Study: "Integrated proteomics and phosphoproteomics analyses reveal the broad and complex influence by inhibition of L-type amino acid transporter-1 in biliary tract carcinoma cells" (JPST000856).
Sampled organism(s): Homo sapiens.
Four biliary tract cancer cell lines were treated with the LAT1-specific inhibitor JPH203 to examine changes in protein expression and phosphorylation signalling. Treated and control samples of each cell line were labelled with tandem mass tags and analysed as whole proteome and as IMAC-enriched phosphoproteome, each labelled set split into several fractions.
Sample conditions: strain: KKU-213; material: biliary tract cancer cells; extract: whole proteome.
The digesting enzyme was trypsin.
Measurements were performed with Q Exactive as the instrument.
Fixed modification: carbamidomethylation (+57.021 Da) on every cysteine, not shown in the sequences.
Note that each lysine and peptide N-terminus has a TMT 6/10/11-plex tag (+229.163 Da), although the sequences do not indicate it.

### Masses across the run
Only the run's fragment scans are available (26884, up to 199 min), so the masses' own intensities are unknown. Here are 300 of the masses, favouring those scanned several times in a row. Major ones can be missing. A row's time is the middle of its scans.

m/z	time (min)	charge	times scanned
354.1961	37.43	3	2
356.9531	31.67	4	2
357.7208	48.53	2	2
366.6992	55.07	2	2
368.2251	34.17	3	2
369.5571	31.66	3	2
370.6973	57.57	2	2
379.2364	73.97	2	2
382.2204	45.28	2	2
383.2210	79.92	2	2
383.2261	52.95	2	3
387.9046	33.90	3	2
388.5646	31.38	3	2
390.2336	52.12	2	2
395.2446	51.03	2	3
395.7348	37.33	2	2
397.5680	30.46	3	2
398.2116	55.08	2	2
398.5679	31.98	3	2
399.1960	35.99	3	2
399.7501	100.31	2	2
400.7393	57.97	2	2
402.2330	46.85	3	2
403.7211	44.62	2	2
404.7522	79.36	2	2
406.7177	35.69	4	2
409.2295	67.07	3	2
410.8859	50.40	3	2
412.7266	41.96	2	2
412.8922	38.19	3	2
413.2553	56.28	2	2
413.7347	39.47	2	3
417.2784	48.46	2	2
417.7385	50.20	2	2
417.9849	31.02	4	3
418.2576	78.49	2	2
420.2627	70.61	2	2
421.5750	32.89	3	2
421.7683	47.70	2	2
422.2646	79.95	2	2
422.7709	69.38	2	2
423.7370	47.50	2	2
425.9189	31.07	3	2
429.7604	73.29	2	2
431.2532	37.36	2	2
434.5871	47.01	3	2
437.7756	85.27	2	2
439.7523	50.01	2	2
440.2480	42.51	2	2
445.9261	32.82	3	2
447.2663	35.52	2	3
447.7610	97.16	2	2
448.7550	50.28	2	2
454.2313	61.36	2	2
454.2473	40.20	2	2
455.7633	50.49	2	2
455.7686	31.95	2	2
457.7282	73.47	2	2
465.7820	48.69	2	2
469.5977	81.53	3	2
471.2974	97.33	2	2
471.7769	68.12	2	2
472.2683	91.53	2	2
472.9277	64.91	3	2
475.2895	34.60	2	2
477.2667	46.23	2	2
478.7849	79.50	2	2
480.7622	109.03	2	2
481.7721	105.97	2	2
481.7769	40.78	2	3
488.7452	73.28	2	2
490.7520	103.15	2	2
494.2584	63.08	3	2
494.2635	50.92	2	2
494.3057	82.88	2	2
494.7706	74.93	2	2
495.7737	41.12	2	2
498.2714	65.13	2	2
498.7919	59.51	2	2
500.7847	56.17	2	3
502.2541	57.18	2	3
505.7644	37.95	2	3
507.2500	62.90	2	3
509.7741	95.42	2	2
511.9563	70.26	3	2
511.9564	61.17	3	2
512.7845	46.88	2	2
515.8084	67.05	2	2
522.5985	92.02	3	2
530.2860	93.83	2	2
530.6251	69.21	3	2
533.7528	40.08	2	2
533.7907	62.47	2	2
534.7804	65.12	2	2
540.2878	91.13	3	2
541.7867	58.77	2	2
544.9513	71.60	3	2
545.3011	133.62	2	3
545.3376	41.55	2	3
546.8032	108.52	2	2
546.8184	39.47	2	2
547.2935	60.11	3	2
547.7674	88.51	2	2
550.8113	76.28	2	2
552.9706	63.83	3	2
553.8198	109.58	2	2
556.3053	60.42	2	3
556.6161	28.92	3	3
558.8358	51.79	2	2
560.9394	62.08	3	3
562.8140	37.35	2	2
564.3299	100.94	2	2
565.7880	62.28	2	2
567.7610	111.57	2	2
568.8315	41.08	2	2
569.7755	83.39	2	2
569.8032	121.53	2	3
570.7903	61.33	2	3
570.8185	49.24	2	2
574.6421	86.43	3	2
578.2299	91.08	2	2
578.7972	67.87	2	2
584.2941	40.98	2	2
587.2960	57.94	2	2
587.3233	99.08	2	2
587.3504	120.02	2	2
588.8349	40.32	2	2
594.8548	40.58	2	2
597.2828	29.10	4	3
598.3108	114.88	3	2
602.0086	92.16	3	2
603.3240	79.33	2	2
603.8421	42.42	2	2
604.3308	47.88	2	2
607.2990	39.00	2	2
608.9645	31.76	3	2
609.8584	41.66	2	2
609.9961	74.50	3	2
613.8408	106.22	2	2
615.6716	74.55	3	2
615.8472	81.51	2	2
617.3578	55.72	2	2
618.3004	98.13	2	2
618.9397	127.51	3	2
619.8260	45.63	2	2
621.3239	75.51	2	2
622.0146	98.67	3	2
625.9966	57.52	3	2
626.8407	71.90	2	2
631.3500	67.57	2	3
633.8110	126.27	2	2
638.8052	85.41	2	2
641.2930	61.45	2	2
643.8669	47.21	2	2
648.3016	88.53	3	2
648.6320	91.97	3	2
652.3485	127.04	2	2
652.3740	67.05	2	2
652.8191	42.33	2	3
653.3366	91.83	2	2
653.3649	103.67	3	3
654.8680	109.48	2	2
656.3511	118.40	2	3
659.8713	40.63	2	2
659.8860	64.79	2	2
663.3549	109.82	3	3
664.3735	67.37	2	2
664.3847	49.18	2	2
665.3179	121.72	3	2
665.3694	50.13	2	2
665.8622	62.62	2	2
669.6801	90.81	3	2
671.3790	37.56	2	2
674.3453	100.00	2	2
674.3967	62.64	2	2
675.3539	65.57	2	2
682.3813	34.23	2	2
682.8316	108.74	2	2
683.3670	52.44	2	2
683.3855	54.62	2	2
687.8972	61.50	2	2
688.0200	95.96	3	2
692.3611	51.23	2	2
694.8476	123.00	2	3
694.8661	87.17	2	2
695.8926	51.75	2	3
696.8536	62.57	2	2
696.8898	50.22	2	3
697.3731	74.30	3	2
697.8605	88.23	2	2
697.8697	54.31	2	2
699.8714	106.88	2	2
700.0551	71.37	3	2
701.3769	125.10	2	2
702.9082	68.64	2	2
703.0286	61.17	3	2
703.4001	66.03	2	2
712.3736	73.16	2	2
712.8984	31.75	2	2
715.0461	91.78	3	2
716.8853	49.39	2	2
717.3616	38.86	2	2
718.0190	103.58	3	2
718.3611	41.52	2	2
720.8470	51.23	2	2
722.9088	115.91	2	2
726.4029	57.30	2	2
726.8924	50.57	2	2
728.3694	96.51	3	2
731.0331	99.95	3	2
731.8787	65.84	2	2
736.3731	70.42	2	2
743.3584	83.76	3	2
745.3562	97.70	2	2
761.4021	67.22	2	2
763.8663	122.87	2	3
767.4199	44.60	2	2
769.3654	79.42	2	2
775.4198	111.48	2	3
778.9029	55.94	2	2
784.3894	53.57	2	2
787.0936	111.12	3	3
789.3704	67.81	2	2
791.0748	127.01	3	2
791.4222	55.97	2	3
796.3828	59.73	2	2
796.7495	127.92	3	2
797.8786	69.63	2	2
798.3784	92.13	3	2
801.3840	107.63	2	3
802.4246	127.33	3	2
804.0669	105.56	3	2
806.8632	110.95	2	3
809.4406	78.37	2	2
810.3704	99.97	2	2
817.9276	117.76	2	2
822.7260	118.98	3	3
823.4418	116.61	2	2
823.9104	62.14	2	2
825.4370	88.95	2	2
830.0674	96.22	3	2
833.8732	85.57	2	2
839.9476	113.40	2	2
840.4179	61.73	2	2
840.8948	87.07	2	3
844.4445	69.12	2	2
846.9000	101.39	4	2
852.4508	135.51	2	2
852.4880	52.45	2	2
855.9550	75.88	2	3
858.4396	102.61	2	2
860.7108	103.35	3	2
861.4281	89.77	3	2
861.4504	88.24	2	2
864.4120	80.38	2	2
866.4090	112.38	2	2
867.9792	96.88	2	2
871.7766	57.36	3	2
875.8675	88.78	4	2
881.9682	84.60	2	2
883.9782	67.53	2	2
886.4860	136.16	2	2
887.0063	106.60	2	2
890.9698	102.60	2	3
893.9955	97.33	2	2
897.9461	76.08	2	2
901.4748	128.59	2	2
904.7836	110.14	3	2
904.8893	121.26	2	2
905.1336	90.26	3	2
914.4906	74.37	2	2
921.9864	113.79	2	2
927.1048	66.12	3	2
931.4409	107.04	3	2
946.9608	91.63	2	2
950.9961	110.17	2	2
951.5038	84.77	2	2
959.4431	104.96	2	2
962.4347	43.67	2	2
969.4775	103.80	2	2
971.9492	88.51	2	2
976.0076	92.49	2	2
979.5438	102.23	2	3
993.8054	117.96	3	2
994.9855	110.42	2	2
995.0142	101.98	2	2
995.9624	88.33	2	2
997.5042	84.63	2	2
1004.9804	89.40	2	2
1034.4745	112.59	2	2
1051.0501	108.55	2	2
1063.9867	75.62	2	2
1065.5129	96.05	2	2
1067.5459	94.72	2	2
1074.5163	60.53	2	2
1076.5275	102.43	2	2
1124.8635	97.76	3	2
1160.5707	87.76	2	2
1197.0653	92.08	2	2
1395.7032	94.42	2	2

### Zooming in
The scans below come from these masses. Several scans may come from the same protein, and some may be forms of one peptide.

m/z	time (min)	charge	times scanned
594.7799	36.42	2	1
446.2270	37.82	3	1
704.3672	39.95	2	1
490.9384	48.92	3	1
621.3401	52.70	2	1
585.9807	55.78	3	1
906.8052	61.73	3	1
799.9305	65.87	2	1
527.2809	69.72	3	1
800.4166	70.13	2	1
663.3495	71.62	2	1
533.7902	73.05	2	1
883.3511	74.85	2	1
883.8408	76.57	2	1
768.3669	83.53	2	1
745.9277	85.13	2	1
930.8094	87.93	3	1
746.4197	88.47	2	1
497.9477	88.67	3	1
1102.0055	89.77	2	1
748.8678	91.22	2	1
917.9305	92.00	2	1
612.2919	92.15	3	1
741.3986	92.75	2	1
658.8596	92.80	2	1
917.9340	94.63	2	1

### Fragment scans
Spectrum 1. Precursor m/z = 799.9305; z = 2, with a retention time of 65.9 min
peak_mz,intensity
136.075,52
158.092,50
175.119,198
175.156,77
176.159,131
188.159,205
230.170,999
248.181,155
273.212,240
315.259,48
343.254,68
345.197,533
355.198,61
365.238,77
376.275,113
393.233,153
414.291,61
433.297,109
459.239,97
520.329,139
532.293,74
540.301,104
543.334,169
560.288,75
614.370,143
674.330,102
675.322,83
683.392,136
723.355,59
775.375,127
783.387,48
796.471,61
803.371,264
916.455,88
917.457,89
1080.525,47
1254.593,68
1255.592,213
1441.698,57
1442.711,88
Top hit: DNTNEIYSGK (strong)
Fragment annotation:
ion	m/z
y1	376.275
y2	433.297
y3	520.329
y4	683.392
y5	796.471
b1	345.197
b2	459.239
b3	560.288
b4	674.330
b5	803.371
b6	916.455
a3	532.293
a5	775.375
immonium Y	136.075
cleaved tag	230.170
b6 isotope	917.457

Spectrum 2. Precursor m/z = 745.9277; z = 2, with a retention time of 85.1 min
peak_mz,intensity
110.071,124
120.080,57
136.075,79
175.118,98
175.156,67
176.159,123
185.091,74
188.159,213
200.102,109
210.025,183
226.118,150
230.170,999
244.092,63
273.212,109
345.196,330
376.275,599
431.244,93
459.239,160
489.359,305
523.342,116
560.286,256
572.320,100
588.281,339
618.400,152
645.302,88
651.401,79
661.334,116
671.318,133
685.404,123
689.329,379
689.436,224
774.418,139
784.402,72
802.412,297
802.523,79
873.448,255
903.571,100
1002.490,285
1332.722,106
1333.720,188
Top hit: DNETLAELK (very strong)
Fragment annotation:
ion	m/z
y1	376.275
y2	489.359
y3	618.400
y4	689.436
y5	802.523
y6	903.571
b1	345.196
b2	459.239
b3	588.281
b4	689.329
b5	802.412
b6	873.448
b7	1002.490
b4-18	671.318
b5-18	784.402
a2	431.244
a3	560.286
a4	661.334
a5	774.418
int(NE)	244.092
cleaved tag	230.170

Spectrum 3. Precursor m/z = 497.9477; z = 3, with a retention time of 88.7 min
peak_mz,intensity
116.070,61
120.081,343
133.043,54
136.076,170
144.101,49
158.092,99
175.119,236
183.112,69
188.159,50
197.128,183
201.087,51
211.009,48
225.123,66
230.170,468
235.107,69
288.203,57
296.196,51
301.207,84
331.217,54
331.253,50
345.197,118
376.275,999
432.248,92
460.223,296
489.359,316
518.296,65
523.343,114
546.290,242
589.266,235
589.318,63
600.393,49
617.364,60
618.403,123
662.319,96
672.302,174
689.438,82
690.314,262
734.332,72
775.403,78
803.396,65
Against scan 2, the neutral mass is about 0.98 Da heavier. Shared peaks include that scan's b1, y1, y2, y3 and y4. Shifted by that mass: that scan's b2 to 460.223, b3 to 589.266, b4 to 690.314, b5 to 803.396.
Top hit: DN(+0.98)ETLAELK (very strong)
Fragment annotation:
ion	m/z
y1	376.275
y2	489.359
y3	618.403
y4	689.438
b1	345.197
b2	460.223
b3	589.266
b4	690.314
b5	803.396
y3-18	600.393
b4-18	672.302
a4	662.319
a5	775.403
int(AE)	201.087
cleaved tag	230.170

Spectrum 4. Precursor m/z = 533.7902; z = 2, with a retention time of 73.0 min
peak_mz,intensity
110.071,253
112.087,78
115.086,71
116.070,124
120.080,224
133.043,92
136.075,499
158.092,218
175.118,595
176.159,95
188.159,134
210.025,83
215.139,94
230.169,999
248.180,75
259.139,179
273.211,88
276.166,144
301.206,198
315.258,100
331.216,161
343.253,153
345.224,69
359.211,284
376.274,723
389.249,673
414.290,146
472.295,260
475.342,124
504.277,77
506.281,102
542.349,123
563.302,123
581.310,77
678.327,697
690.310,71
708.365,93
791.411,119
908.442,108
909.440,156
Top hit: EFGN(+0.98)LTR (very strong)
Fragment annotation:
ion	m/z
y1	175.118
y2	276.166
y3	389.249
y4	504.277
y6	708.365
b1	359.211
b2	506.281
b3	563.302
b4	678.327
b5	791.411
y1-17	158.092
y2-17	259.139
a1	331.216
int(LT)	215.139
immonium R-17	112.087
immonium F	120.080
cleaved tag	230.169

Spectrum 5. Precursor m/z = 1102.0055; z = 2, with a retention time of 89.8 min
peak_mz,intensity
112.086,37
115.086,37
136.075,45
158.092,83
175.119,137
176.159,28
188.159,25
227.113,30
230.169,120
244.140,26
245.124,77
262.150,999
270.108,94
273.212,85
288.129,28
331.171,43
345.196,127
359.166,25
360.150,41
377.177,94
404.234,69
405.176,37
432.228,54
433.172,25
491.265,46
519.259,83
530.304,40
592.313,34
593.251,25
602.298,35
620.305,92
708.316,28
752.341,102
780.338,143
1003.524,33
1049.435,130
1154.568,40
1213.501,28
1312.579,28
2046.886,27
Top hit: DSSTCPGDYVLSVSEN(+0.98)SR (very strong)
Fragment annotation:
ion	m/z
y1	175.119
y2	262.150
y3	377.177
y5	593.251
y10	1154.568
b1	345.196
b2	432.228
b3	519.259
b4	620.305
b5	780.338
b8	1049.435
y1-17	158.092
y2-18	244.140
y2-17	245.124
y3-18	359.166
y3-17	360.150
b4-18	602.298
a2	404.234
a3	491.265
a4	592.313
a5	752.341
int(PGD)	270.108
int(PGDY)	433.172
immonium R-17	112.086
immonium Y	136.075
cleaved tag	230.169

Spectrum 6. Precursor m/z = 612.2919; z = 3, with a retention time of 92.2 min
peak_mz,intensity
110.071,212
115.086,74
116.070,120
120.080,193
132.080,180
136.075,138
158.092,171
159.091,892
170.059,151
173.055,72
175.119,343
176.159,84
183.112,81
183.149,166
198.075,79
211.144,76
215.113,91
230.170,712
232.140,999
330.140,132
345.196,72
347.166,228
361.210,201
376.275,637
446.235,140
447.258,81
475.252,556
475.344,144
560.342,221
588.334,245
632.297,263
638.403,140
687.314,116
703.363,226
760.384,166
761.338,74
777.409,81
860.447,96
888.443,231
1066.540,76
Top hit: MNIN(+0.98)GQWEGEVN(+0.98)GR (very strong)
Fragment annotation:
ion	m/z
y1	175.119
y2	232.140
y3	347.166
y4	446.235
y6	632.297
y7	761.338
b1	361.210
b2	475.252
b3	588.334
b4	703.363
b5	760.384
b6	888.443
y1-17	158.092
y2-17	215.113
y3-17	330.140
a2	447.258
a3	560.342
a6	860.447
int(N(+0.98)G)	173.055
immonium W	159.091
cleaved tag	230.170

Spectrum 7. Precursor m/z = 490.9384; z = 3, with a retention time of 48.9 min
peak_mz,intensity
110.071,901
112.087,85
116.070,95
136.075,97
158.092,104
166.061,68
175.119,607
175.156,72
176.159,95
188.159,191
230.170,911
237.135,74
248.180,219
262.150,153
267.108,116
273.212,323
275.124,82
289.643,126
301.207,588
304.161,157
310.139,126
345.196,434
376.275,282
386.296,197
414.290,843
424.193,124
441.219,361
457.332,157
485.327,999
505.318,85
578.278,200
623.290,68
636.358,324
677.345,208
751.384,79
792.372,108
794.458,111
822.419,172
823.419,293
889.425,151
Top hit: ALAPPDVHHER (very strong)
Fragment annotation:
ion	m/z
y1	175.119
y2	304.161
y3	441.219
y4	578.278
y4^2	289.643
y5	677.345
y6	792.372
y7	889.425
b1	301.207
b2	414.290
b3	485.327
b6	794.458
y1-17	158.092
y3-17	424.193
a1	273.212
a2	386.296
a3	457.332
int(VH)	237.135
int(HE)	267.108
int(HH)	275.124
int(PPD)	310.139
immonium H	110.071
immonium R-17	112.087
cleaved tag	230.170

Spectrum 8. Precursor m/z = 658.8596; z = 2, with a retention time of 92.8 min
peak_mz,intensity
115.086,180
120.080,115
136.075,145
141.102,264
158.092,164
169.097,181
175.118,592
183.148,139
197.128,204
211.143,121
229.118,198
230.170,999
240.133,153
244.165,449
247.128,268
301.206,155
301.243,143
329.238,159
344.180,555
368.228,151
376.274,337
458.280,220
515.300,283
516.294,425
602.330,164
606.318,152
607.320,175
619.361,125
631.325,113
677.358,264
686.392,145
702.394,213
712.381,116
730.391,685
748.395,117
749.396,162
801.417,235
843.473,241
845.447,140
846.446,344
Top hit: VELDN(+0.98)MPLR (very strong)
Fragment annotation:
ion	m/z
y1	175.118
y4	516.294
y5	631.325
b1	329.238
b2	458.280
b4	686.392
b5	801.417
y1-17	158.092
y3-17	368.228
a1	301.243
cleaved tag	230.170

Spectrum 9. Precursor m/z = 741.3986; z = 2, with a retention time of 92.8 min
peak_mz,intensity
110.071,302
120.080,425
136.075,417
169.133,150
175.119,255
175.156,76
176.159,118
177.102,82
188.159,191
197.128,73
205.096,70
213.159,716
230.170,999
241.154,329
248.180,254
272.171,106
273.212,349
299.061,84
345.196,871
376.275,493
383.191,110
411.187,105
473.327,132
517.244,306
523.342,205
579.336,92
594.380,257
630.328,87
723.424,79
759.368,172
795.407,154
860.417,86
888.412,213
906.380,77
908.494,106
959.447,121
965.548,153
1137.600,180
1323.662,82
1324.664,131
Top hit: N(+0.98)GDLEEAFK (very strong)
Fragment annotation:
ion	m/z
y1	376.275
y2	523.342
y3	594.380
y4	723.424
y6	965.548
y8	1137.600
b1	345.196
b3	517.244
b4	630.328
b5	759.368
b6	888.412
b7	959.447
a6	860.417
immonium F	120.080
cleaved tag	230.170

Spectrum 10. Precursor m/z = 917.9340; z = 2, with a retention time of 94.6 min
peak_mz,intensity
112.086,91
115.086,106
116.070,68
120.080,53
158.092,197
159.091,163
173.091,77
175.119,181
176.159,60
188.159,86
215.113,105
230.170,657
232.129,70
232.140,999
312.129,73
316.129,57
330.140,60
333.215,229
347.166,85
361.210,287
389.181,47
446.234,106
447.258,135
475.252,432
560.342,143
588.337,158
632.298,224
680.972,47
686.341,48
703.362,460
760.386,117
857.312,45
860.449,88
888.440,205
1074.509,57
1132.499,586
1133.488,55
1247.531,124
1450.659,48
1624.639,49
Same neutral mass as scan 6, in a different charge state, but 2 min later. Shared peaks include that scan's b4, b5, b6, y1, y2, y3, y4 and y6.
Top hit: MNIN(+0.98)GQWEGEVN(+0.98)GR (very strong)
Fragment annotation:
ion	m/z
y1	175.119
y2	232.140
y3	347.166
y4	446.234
y6	632.298
y10	1132.499
y11	1247.531
b1	361.210
b2	475.252
b3	588.337
b4	703.362
b5	760.386
b6	888.440
y1-17	158.092
y2-17	215.113
y3-17	330.140
b4-17	686.341
a1	333.215
a2	447.258
a3	560.342
a6	860.449
int(WE)	316.129
immonium R-17	112.086
immonium W	159.091
cleaved tag	230.170

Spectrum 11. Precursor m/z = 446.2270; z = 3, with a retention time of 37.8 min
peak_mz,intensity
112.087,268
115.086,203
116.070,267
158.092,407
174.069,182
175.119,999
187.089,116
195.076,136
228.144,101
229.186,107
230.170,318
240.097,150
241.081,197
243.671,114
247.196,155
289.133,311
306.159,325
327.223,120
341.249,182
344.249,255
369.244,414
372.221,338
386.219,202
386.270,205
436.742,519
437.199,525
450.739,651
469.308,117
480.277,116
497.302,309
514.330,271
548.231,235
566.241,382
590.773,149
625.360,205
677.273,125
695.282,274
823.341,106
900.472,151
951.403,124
Top hit: RQQEEMMR (very strong)
Fragment annotation:
ion	m/z
y1	175.119
y2	306.159
y3	437.199
y4	566.241
y5	695.282
y6	823.341
y7	951.403
b1	386.270
b2	514.330
b4^2	386.219
b5	900.472
b5^2	450.739
y1-17	158.092
y2-17	289.133
y4-18	548.231
y5-18	677.273
b2-17	497.302
b3-17	625.360
immonium R-17	112.087
cleaved tag	230.170

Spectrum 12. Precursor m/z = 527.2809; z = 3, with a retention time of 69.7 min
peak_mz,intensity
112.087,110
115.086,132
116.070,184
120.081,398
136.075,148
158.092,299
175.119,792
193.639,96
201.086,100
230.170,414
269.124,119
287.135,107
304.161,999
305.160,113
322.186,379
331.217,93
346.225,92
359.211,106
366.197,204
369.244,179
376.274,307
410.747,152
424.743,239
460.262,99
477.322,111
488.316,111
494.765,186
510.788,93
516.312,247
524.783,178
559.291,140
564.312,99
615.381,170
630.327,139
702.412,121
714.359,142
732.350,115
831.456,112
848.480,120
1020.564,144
Top hit: RFVSEAELDER (very strong)
Fragment annotation:
ion	m/z
y1	175.119
y2	304.161
y6	732.350
b1^2	193.639
b5	848.480
b5^2	424.743
b6^2	460.262
b7^2	524.783
y1-17	158.092
y2-17	287.135
b2-17	516.312
b3-17	615.381
b4-17	702.412
b5-17	831.456
b9-17^2	630.327
int(EA)	201.086
immonium R-17	112.087
immonium F	120.081
cleaved tag	230.170

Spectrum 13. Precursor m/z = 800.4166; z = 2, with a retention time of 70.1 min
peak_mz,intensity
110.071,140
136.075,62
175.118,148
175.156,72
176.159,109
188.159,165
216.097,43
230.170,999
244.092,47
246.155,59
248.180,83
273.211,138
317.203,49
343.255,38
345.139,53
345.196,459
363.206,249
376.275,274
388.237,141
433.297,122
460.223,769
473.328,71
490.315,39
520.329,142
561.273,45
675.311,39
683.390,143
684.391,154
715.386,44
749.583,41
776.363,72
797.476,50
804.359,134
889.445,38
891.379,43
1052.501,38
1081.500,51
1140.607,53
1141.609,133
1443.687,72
Relative to scan 1, the neutral mass is about 0.97 Da heavier. The peaks in common include scan 1's b1, y1, y2, y3 and y4. Shifted by that mass: that scan's b2 to 460.223, b3 to 561.273, b4 to 675.311, b5 to 804.359.
Top hit: DN(+0.98)TNEIYSGK (very strong)
Fragment annotation:
ion	m/z
y1	376.275
y2	433.297
y3	520.329
y4	683.390
y8	1140.607
b1	345.196
b2	460.223
b3	561.273
b4	675.311
b5	804.359
a1	317.203
a5	776.363
int(TN)	216.097
int(NE)	244.092
int(TNE)	345.139
immonium Y	136.075
cleaved tag	230.170

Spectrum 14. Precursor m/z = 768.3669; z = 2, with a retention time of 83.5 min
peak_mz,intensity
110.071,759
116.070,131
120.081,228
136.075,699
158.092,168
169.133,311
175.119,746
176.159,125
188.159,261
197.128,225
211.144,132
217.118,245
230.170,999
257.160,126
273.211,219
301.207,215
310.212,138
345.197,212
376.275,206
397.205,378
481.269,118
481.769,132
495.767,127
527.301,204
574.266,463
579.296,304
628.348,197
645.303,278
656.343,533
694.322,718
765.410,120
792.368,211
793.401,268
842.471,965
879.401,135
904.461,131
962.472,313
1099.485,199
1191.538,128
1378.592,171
Top hit: DNDAFSYGYVR (very strong)
Fragment annotation:
ion	m/z
y1	175.119
y8	962.472
y10	1191.538
b1	345.197
b3	574.266
b4	645.303
b5	792.368
b6	879.401
b8	1099.485
y1-17	158.092
y2-17	257.160
immonium F	120.081
immonium Y	136.075
cleaved tag	230.170

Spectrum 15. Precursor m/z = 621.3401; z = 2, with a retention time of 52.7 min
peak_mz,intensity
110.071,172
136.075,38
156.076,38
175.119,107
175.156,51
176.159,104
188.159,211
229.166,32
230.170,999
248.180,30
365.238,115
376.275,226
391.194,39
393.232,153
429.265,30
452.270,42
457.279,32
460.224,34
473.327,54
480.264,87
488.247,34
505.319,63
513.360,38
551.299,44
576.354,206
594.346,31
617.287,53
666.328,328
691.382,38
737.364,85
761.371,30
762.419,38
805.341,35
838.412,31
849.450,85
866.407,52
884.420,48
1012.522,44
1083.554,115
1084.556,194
Top hit: YSADAEK (very strong)
Fragment annotation:
ion	m/z
y1	376.275
y2	505.319
y3	576.354
y4	691.382
y5	762.419
y6	849.450
b1	393.232
b2	480.264
b3	551.299
b4	666.328
b5	737.364
b6	866.407
a1	365.238
a2	452.270
a6	838.412
immonium Y	136.075
cleaved tag	230.170

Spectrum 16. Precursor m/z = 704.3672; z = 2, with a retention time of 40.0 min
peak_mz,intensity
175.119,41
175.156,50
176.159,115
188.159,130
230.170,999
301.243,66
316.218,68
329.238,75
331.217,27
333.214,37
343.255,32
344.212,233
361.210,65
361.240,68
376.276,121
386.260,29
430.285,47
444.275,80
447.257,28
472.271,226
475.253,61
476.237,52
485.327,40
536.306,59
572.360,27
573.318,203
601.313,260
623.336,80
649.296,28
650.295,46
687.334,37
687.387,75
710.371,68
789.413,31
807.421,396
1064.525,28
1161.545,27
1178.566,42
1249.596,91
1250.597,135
Top hit: NQEPSSCK (very strong)
Fragment annotation:
ion	m/z
y1	376.276
y2	536.306
y3	623.336
y4	710.371
y5	807.421
y7	1064.525
b1	344.212
b2	472.271
b3	601.313
y5-18	789.413
a1	316.218
a2	444.275
a3	573.318
cleaved tag	230.170

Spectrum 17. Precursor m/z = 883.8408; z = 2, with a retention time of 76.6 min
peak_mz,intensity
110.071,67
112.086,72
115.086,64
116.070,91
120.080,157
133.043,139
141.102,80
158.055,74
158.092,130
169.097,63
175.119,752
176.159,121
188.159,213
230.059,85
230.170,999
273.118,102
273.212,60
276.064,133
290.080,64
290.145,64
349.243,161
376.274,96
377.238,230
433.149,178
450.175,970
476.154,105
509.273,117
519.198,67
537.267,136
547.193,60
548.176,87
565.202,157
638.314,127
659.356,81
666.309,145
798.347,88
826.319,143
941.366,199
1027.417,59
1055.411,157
Top hit: FCECDNFN(+0.98)CDR (very strong)
Fragment annotation:
ion	m/z
y1	175.119
y2	290.145
y3	450.175
y4	565.202
y6	826.319
b1	377.238
b2	537.267
b3	666.309
b5	941.366
b6	1055.411
y1-17	158.092
y2-17	273.118
y3-17	433.149
y4-18	547.193
y4-17	548.176
a1	349.243
a2	509.273
a3	638.314
a6	1027.417
int(CD)	276.064
int(CE)	290.080
immonium R-17	112.086
immonium F	120.080
immonium C(cam)	133.043
cleaved tag	230.170

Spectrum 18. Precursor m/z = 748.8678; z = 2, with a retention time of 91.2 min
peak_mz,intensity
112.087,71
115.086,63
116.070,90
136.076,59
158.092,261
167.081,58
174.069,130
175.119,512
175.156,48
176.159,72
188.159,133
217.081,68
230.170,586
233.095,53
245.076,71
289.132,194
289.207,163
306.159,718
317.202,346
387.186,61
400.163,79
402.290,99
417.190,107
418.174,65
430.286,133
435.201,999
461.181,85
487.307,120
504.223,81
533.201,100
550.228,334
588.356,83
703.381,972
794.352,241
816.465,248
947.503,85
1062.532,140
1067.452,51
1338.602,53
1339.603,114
Top hit: SLGTDLMN(+0.98)EMR (very strong)
Fragment annotation:
ion	m/z
y1	175.119
y2	306.159
y3	435.201
y4	550.228
y6	794.352
y9	1067.452
b1	317.202
b2	430.286
b3	487.307
b4	588.356
b5	703.381
b6	816.465
b7	947.503
b8	1062.532
y1-17	158.092
y2-17	289.132
y3-18	417.190
y3-17	418.174
y4-17	533.201
a1	289.207
a2	402.290
int(TD)	217.081
int(N(+0.98)E)	245.076
int(LGTD)	387.186
immonium R-17	112.087
cleaved tag	230.170

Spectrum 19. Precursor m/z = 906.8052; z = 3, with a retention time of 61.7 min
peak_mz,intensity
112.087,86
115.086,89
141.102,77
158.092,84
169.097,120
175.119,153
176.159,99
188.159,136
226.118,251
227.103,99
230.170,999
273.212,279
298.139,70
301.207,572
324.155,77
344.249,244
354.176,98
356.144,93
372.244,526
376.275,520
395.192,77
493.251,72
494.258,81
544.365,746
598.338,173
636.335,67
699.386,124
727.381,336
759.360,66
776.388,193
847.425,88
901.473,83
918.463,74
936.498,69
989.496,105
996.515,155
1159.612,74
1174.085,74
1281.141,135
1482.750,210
Top hit: AAPEEPQQRPPEAVAAAPAGTTSSR (strong)
Fragment annotation:
ion	m/z
y1	175.119
y8	776.388
y9	847.425
y10	918.463
y11	989.496
y13	1159.612
y16	1482.750
y20^2	996.515
y23^2	1174.085
b1	301.207
b2	372.244
b4	598.338
b5	727.381
b16^2	936.498
y1-17	158.092
y8-17	759.360
a1	273.212
a2	344.249
a5	699.386
int(AP-28)	141.102
int(AP)	169.097
int(PQ)	226.118
int(PE)	227.103
int(APE)	298.139
int(PPE)	324.155
int(PQQ)	354.176
int(PEE)	356.144
int(PPEA)	395.192
int(PPEAV)	494.258
immonium R-17	112.087
cleaved tag	230.170

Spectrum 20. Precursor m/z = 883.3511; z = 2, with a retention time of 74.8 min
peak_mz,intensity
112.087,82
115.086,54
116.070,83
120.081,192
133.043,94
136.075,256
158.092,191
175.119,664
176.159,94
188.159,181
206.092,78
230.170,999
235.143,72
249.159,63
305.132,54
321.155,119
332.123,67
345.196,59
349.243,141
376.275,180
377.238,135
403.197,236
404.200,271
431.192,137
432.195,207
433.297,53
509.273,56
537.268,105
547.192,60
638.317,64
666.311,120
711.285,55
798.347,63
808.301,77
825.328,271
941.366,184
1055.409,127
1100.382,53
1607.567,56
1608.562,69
Compared with scan 17, the neutral mass is about 0.98 Da lighter. The peaks in common include that scan's b1, b2, b3, b5, b6 and y1. Moved by the same mass: that scan's y6 to 825.328.
Top hit: FCECDNFNCDR (very strong)
Fragment annotation:
ion	m/z
y1	175.119
y5	711.285
y6	825.328
y8	1100.382
b1	377.238
b2	537.268
b3	666.311
b5	941.366
b6	1055.409
y1-17	158.092
y4-17	547.192
y6-17	808.301
a1	349.243
a2	509.273
a3	638.317
immonium R-17	112.087
immonium F	120.081
immonium C(cam)	133.043
cleaved tag	230.170

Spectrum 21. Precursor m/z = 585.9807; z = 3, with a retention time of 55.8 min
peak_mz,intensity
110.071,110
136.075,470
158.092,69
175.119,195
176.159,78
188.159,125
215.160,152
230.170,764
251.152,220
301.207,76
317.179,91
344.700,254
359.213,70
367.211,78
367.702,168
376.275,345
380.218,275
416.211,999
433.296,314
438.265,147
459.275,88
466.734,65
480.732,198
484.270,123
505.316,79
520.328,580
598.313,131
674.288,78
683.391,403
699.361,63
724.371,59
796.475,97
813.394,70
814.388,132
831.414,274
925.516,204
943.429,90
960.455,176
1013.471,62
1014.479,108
Compared with scan 13, the neutral mass is about 156.10 Da heavier. The peaks in common include that scan's y1, y2, y3 and y4. Shifted by that mass: that scan's b4 to 831.414 (b5 here), b5 to 960.455 (b6 here).
Top hit: RDNTN(+0.98)EIYSGK (strong); or RDN(+0.98)TNEIYSGK (very weak)
Fragment annotation, taking the likeliest candidate:
ion	m/z
y1	376.275
y2	433.296
y3	520.328
y4	683.391
y5	796.475
y6	925.516
b2^2	251.152
b5	831.414
b5^2	416.211
b6	960.455
b6^2	480.732
b2-17	484.270
b3-17	598.313
b4-17	699.361
b5-17	814.388
b6-17	943.429
immonium Y	136.075
cleaved tag	230.170

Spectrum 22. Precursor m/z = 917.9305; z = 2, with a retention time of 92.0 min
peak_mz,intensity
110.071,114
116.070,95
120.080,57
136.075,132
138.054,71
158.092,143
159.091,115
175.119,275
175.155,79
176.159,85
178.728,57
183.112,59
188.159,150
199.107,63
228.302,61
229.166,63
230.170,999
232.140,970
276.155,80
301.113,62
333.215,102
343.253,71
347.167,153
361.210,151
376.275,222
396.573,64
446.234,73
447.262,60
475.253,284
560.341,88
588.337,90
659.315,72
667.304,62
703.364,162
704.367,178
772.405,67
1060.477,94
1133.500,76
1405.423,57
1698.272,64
The same precursor as scan 10, but 3 min earlier. The peaks in common include scan 10's b1, b2, b3, b4, y1, y2, y3 and y4.
Top hit: MNIN(+0.98)GQWEGEVN(+0.98)GR (strong)
Fragment annotation:
ion	m/z
y1	175.119
y2	232.140
y3	347.167
y4	446.234
b1	361.210
b2	475.253
b3	588.337
b4	703.364
y1-17	158.092
a1	333.215
a2	447.262
a3	560.341
int(N(+0.98)GQ)	301.113
immonium W	159.091
cleaved tag	230.170

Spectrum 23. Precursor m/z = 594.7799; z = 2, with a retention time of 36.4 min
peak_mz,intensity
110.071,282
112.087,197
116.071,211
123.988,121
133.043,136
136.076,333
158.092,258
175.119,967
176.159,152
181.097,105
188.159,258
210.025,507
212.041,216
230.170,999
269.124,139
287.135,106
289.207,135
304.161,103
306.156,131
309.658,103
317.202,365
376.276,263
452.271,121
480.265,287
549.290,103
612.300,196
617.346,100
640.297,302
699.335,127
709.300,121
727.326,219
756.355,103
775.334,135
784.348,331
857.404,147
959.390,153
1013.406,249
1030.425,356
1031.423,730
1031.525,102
Top hit: SYCSGTER (very strong)
Fragment annotation:
ion	m/z
y1	175.119
y2	304.161
b1	317.202
b2	480.265
b3	640.297
b4	727.326
b5	784.348
y1-17	158.092
y2-17	287.135
a1	289.207
a2	452.271
a3	612.300
a4	699.335
a5	756.355
immonium R-17	112.087
immonium C(cam)	133.043
immonium Y	136.076
cleaved tag	230.170

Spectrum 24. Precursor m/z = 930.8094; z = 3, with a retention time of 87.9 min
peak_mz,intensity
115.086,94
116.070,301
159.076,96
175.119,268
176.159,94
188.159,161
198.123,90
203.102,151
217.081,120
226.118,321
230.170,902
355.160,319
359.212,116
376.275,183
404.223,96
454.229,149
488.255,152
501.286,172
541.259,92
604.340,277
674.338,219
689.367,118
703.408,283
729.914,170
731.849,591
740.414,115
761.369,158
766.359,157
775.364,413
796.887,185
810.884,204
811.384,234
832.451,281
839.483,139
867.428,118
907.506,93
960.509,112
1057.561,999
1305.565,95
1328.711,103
Top hit: EEKEEEDDSALPQEVSIAASR (very strong)
Fragment annotation:
ion	m/z
y1	175.119
y4	404.223
y6	604.340
y7	703.408
y8	832.451
y9	960.509
y10	1057.561
y13	1328.711
b1	359.212
b2	488.255
b7^2	674.338
b8^2	731.849
b9^2	775.364
b10^2	810.884
b11^2	867.428
b9-18^2	766.359
int(SA)	159.076
int(PQ-28)	198.123
int(PQ)	226.118
int(PQE)	355.160
int(PQEV)	454.229
int(PQEVS)	541.259
cleaved tag	230.170
b10^2 isotope	811.384

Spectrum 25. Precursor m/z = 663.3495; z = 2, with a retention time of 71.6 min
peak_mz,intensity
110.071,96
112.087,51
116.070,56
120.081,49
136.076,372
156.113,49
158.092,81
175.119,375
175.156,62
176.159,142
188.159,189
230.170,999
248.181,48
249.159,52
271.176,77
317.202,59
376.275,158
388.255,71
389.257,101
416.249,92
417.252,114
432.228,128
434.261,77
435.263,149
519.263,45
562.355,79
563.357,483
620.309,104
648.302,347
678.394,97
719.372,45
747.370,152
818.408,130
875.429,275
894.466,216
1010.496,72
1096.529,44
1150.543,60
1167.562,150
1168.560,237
Top hit: SDSEVAGYIR (very strong)
Fragment annotation:
ion	m/z
y1	175.119
y6	678.394
y8	894.466
b1	317.202
b2	432.228
b3	519.263
b4	648.302
b5	747.370
b6	818.408
b7	875.429
y1-17	158.092
y2-17	271.176
a4	620.309
a5	719.372
immonium R-17	112.087
immonium Y	136.076
cleaved tag	230.170

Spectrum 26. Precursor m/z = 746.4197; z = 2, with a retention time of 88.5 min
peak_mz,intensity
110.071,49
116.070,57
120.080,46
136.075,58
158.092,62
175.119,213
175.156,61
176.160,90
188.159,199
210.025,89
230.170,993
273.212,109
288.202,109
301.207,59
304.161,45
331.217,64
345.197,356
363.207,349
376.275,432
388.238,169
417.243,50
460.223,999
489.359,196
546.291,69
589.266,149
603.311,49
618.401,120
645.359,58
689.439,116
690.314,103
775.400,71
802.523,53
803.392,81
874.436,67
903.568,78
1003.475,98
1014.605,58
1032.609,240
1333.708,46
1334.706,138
Same neutral mass as scan 3, at another charge and at about the same time. Recurring here: scan 3's b2, b3, b4, b5, y1, y2, y3 and y4.
Top hit: DN(+0.98)ETLAELK (very strong)
Fragment annotation:
ion	m/z
y1	376.275
y2	489.359
y3	618.401
y4	689.439
y5	802.523
y6	903.568
y7	1032.609
b1	345.197
b2	460.223
b3	589.266
b4	690.314
b5	803.392
b6	874.436
b7	1003.475
y7-18	1014.605
a5	775.400
cleaved tag	230.170

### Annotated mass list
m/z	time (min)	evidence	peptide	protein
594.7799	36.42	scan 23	SYCSGTER	ZFP91
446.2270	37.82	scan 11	RQQEEMMR	NONO
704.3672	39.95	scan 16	NQEPSSCK	PSME3IP1
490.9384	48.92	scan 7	ALAPPDVHHER	SLC30A7
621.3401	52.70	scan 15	YSADAEK	STAG1
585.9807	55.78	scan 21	RDNTN(+0.98)EIYSGK (site uncertain)	ITGB1
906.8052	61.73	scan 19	AAPEEPQQRPPEAVAAAPAGTTSSR	ZFP91
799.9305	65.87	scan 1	DNTNEIYSGK	ITGB1
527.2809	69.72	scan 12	RFVSEAELDER	PSME3IP1
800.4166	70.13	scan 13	DN(+0.98)TNEIYSGK	ITGB1
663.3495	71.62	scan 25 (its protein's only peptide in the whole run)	SDSEVAGYIR	CPVL (rests on one peptide)
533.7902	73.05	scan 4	EFGN(+0.98)LTR	UQCRQ
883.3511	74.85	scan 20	FCECDNFNCDR	ITGB1
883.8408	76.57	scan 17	FCECDNFN(+0.98)CDR	ITGB1
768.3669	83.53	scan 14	DNDAFSYGYVR	SLC30A7
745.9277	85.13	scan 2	DNETLAELK	TMOD3
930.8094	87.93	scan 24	EEKEEEDDSALPQEVSIAASR	ZFP91
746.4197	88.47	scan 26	DN(+0.98)ETLAELK	TMOD3
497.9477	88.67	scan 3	DN(+0.98)ETLAELK	TMOD3
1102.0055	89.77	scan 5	DSSTCPGDYVLSVSEN(+0.98)SR	CRKL
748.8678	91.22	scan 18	SLGTDLMN(+0.98)EMR	ITGB1
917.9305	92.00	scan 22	MNIN(+0.98)GQWEGEVN(+0.98)GR	CRKL
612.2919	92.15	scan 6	MNIN(+0.98)GQWEGEVN(+0.98)GR	CRKL
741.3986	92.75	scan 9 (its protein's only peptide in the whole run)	N(+0.98)GDLEEAFK	ERCC6L (rests on one peptide)
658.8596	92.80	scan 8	VELDN(+0.98)MPLR	NONO
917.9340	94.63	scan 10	MNIN(+0.98)GQWEGEVN(+0.98)GR	CRKL

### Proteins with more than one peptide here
- Scans 1, 13, 17, 18, 20 and 21: 4 peptides of Integrin beta-1 (ITGB1, P05556). These scans cover residues 164-174 and 541-562 of its 798 residues.
- Scans 5, 6, 10 and 22: 2 peptides of Crk-like protein (CRKL, P46109). These scans cover residues 40-57 and 269-282 of its 303 residues.
- Scans 7 and 14: 2 peptides of Zinc transporter 7 (SLC30A7, Q8NEW0). These scans cover residues 92-102 and 130-140 of its 376 residues.
- Scans 8 and 11: 2 peptides of Non-POU domain-containing octamer-binding protein (NONO, Q15233). These scans cover residues 127-135 and 357-364 of its 471 residues.
- Scans 12 and 16: 2 peptides of PSME3-interacting protein (PSME3IP1, Q9GZU8). These scans cover residues 14-24 and 181-188 of its 254 residues.
- Scans 19, 23 and 24: 3 peptides of E3 ubiquitin-protein ligase ZFP91 (ZFP91, Q96JP5). These scans cover residues 24-48, 127-147 and 518-525 of its 570 residues.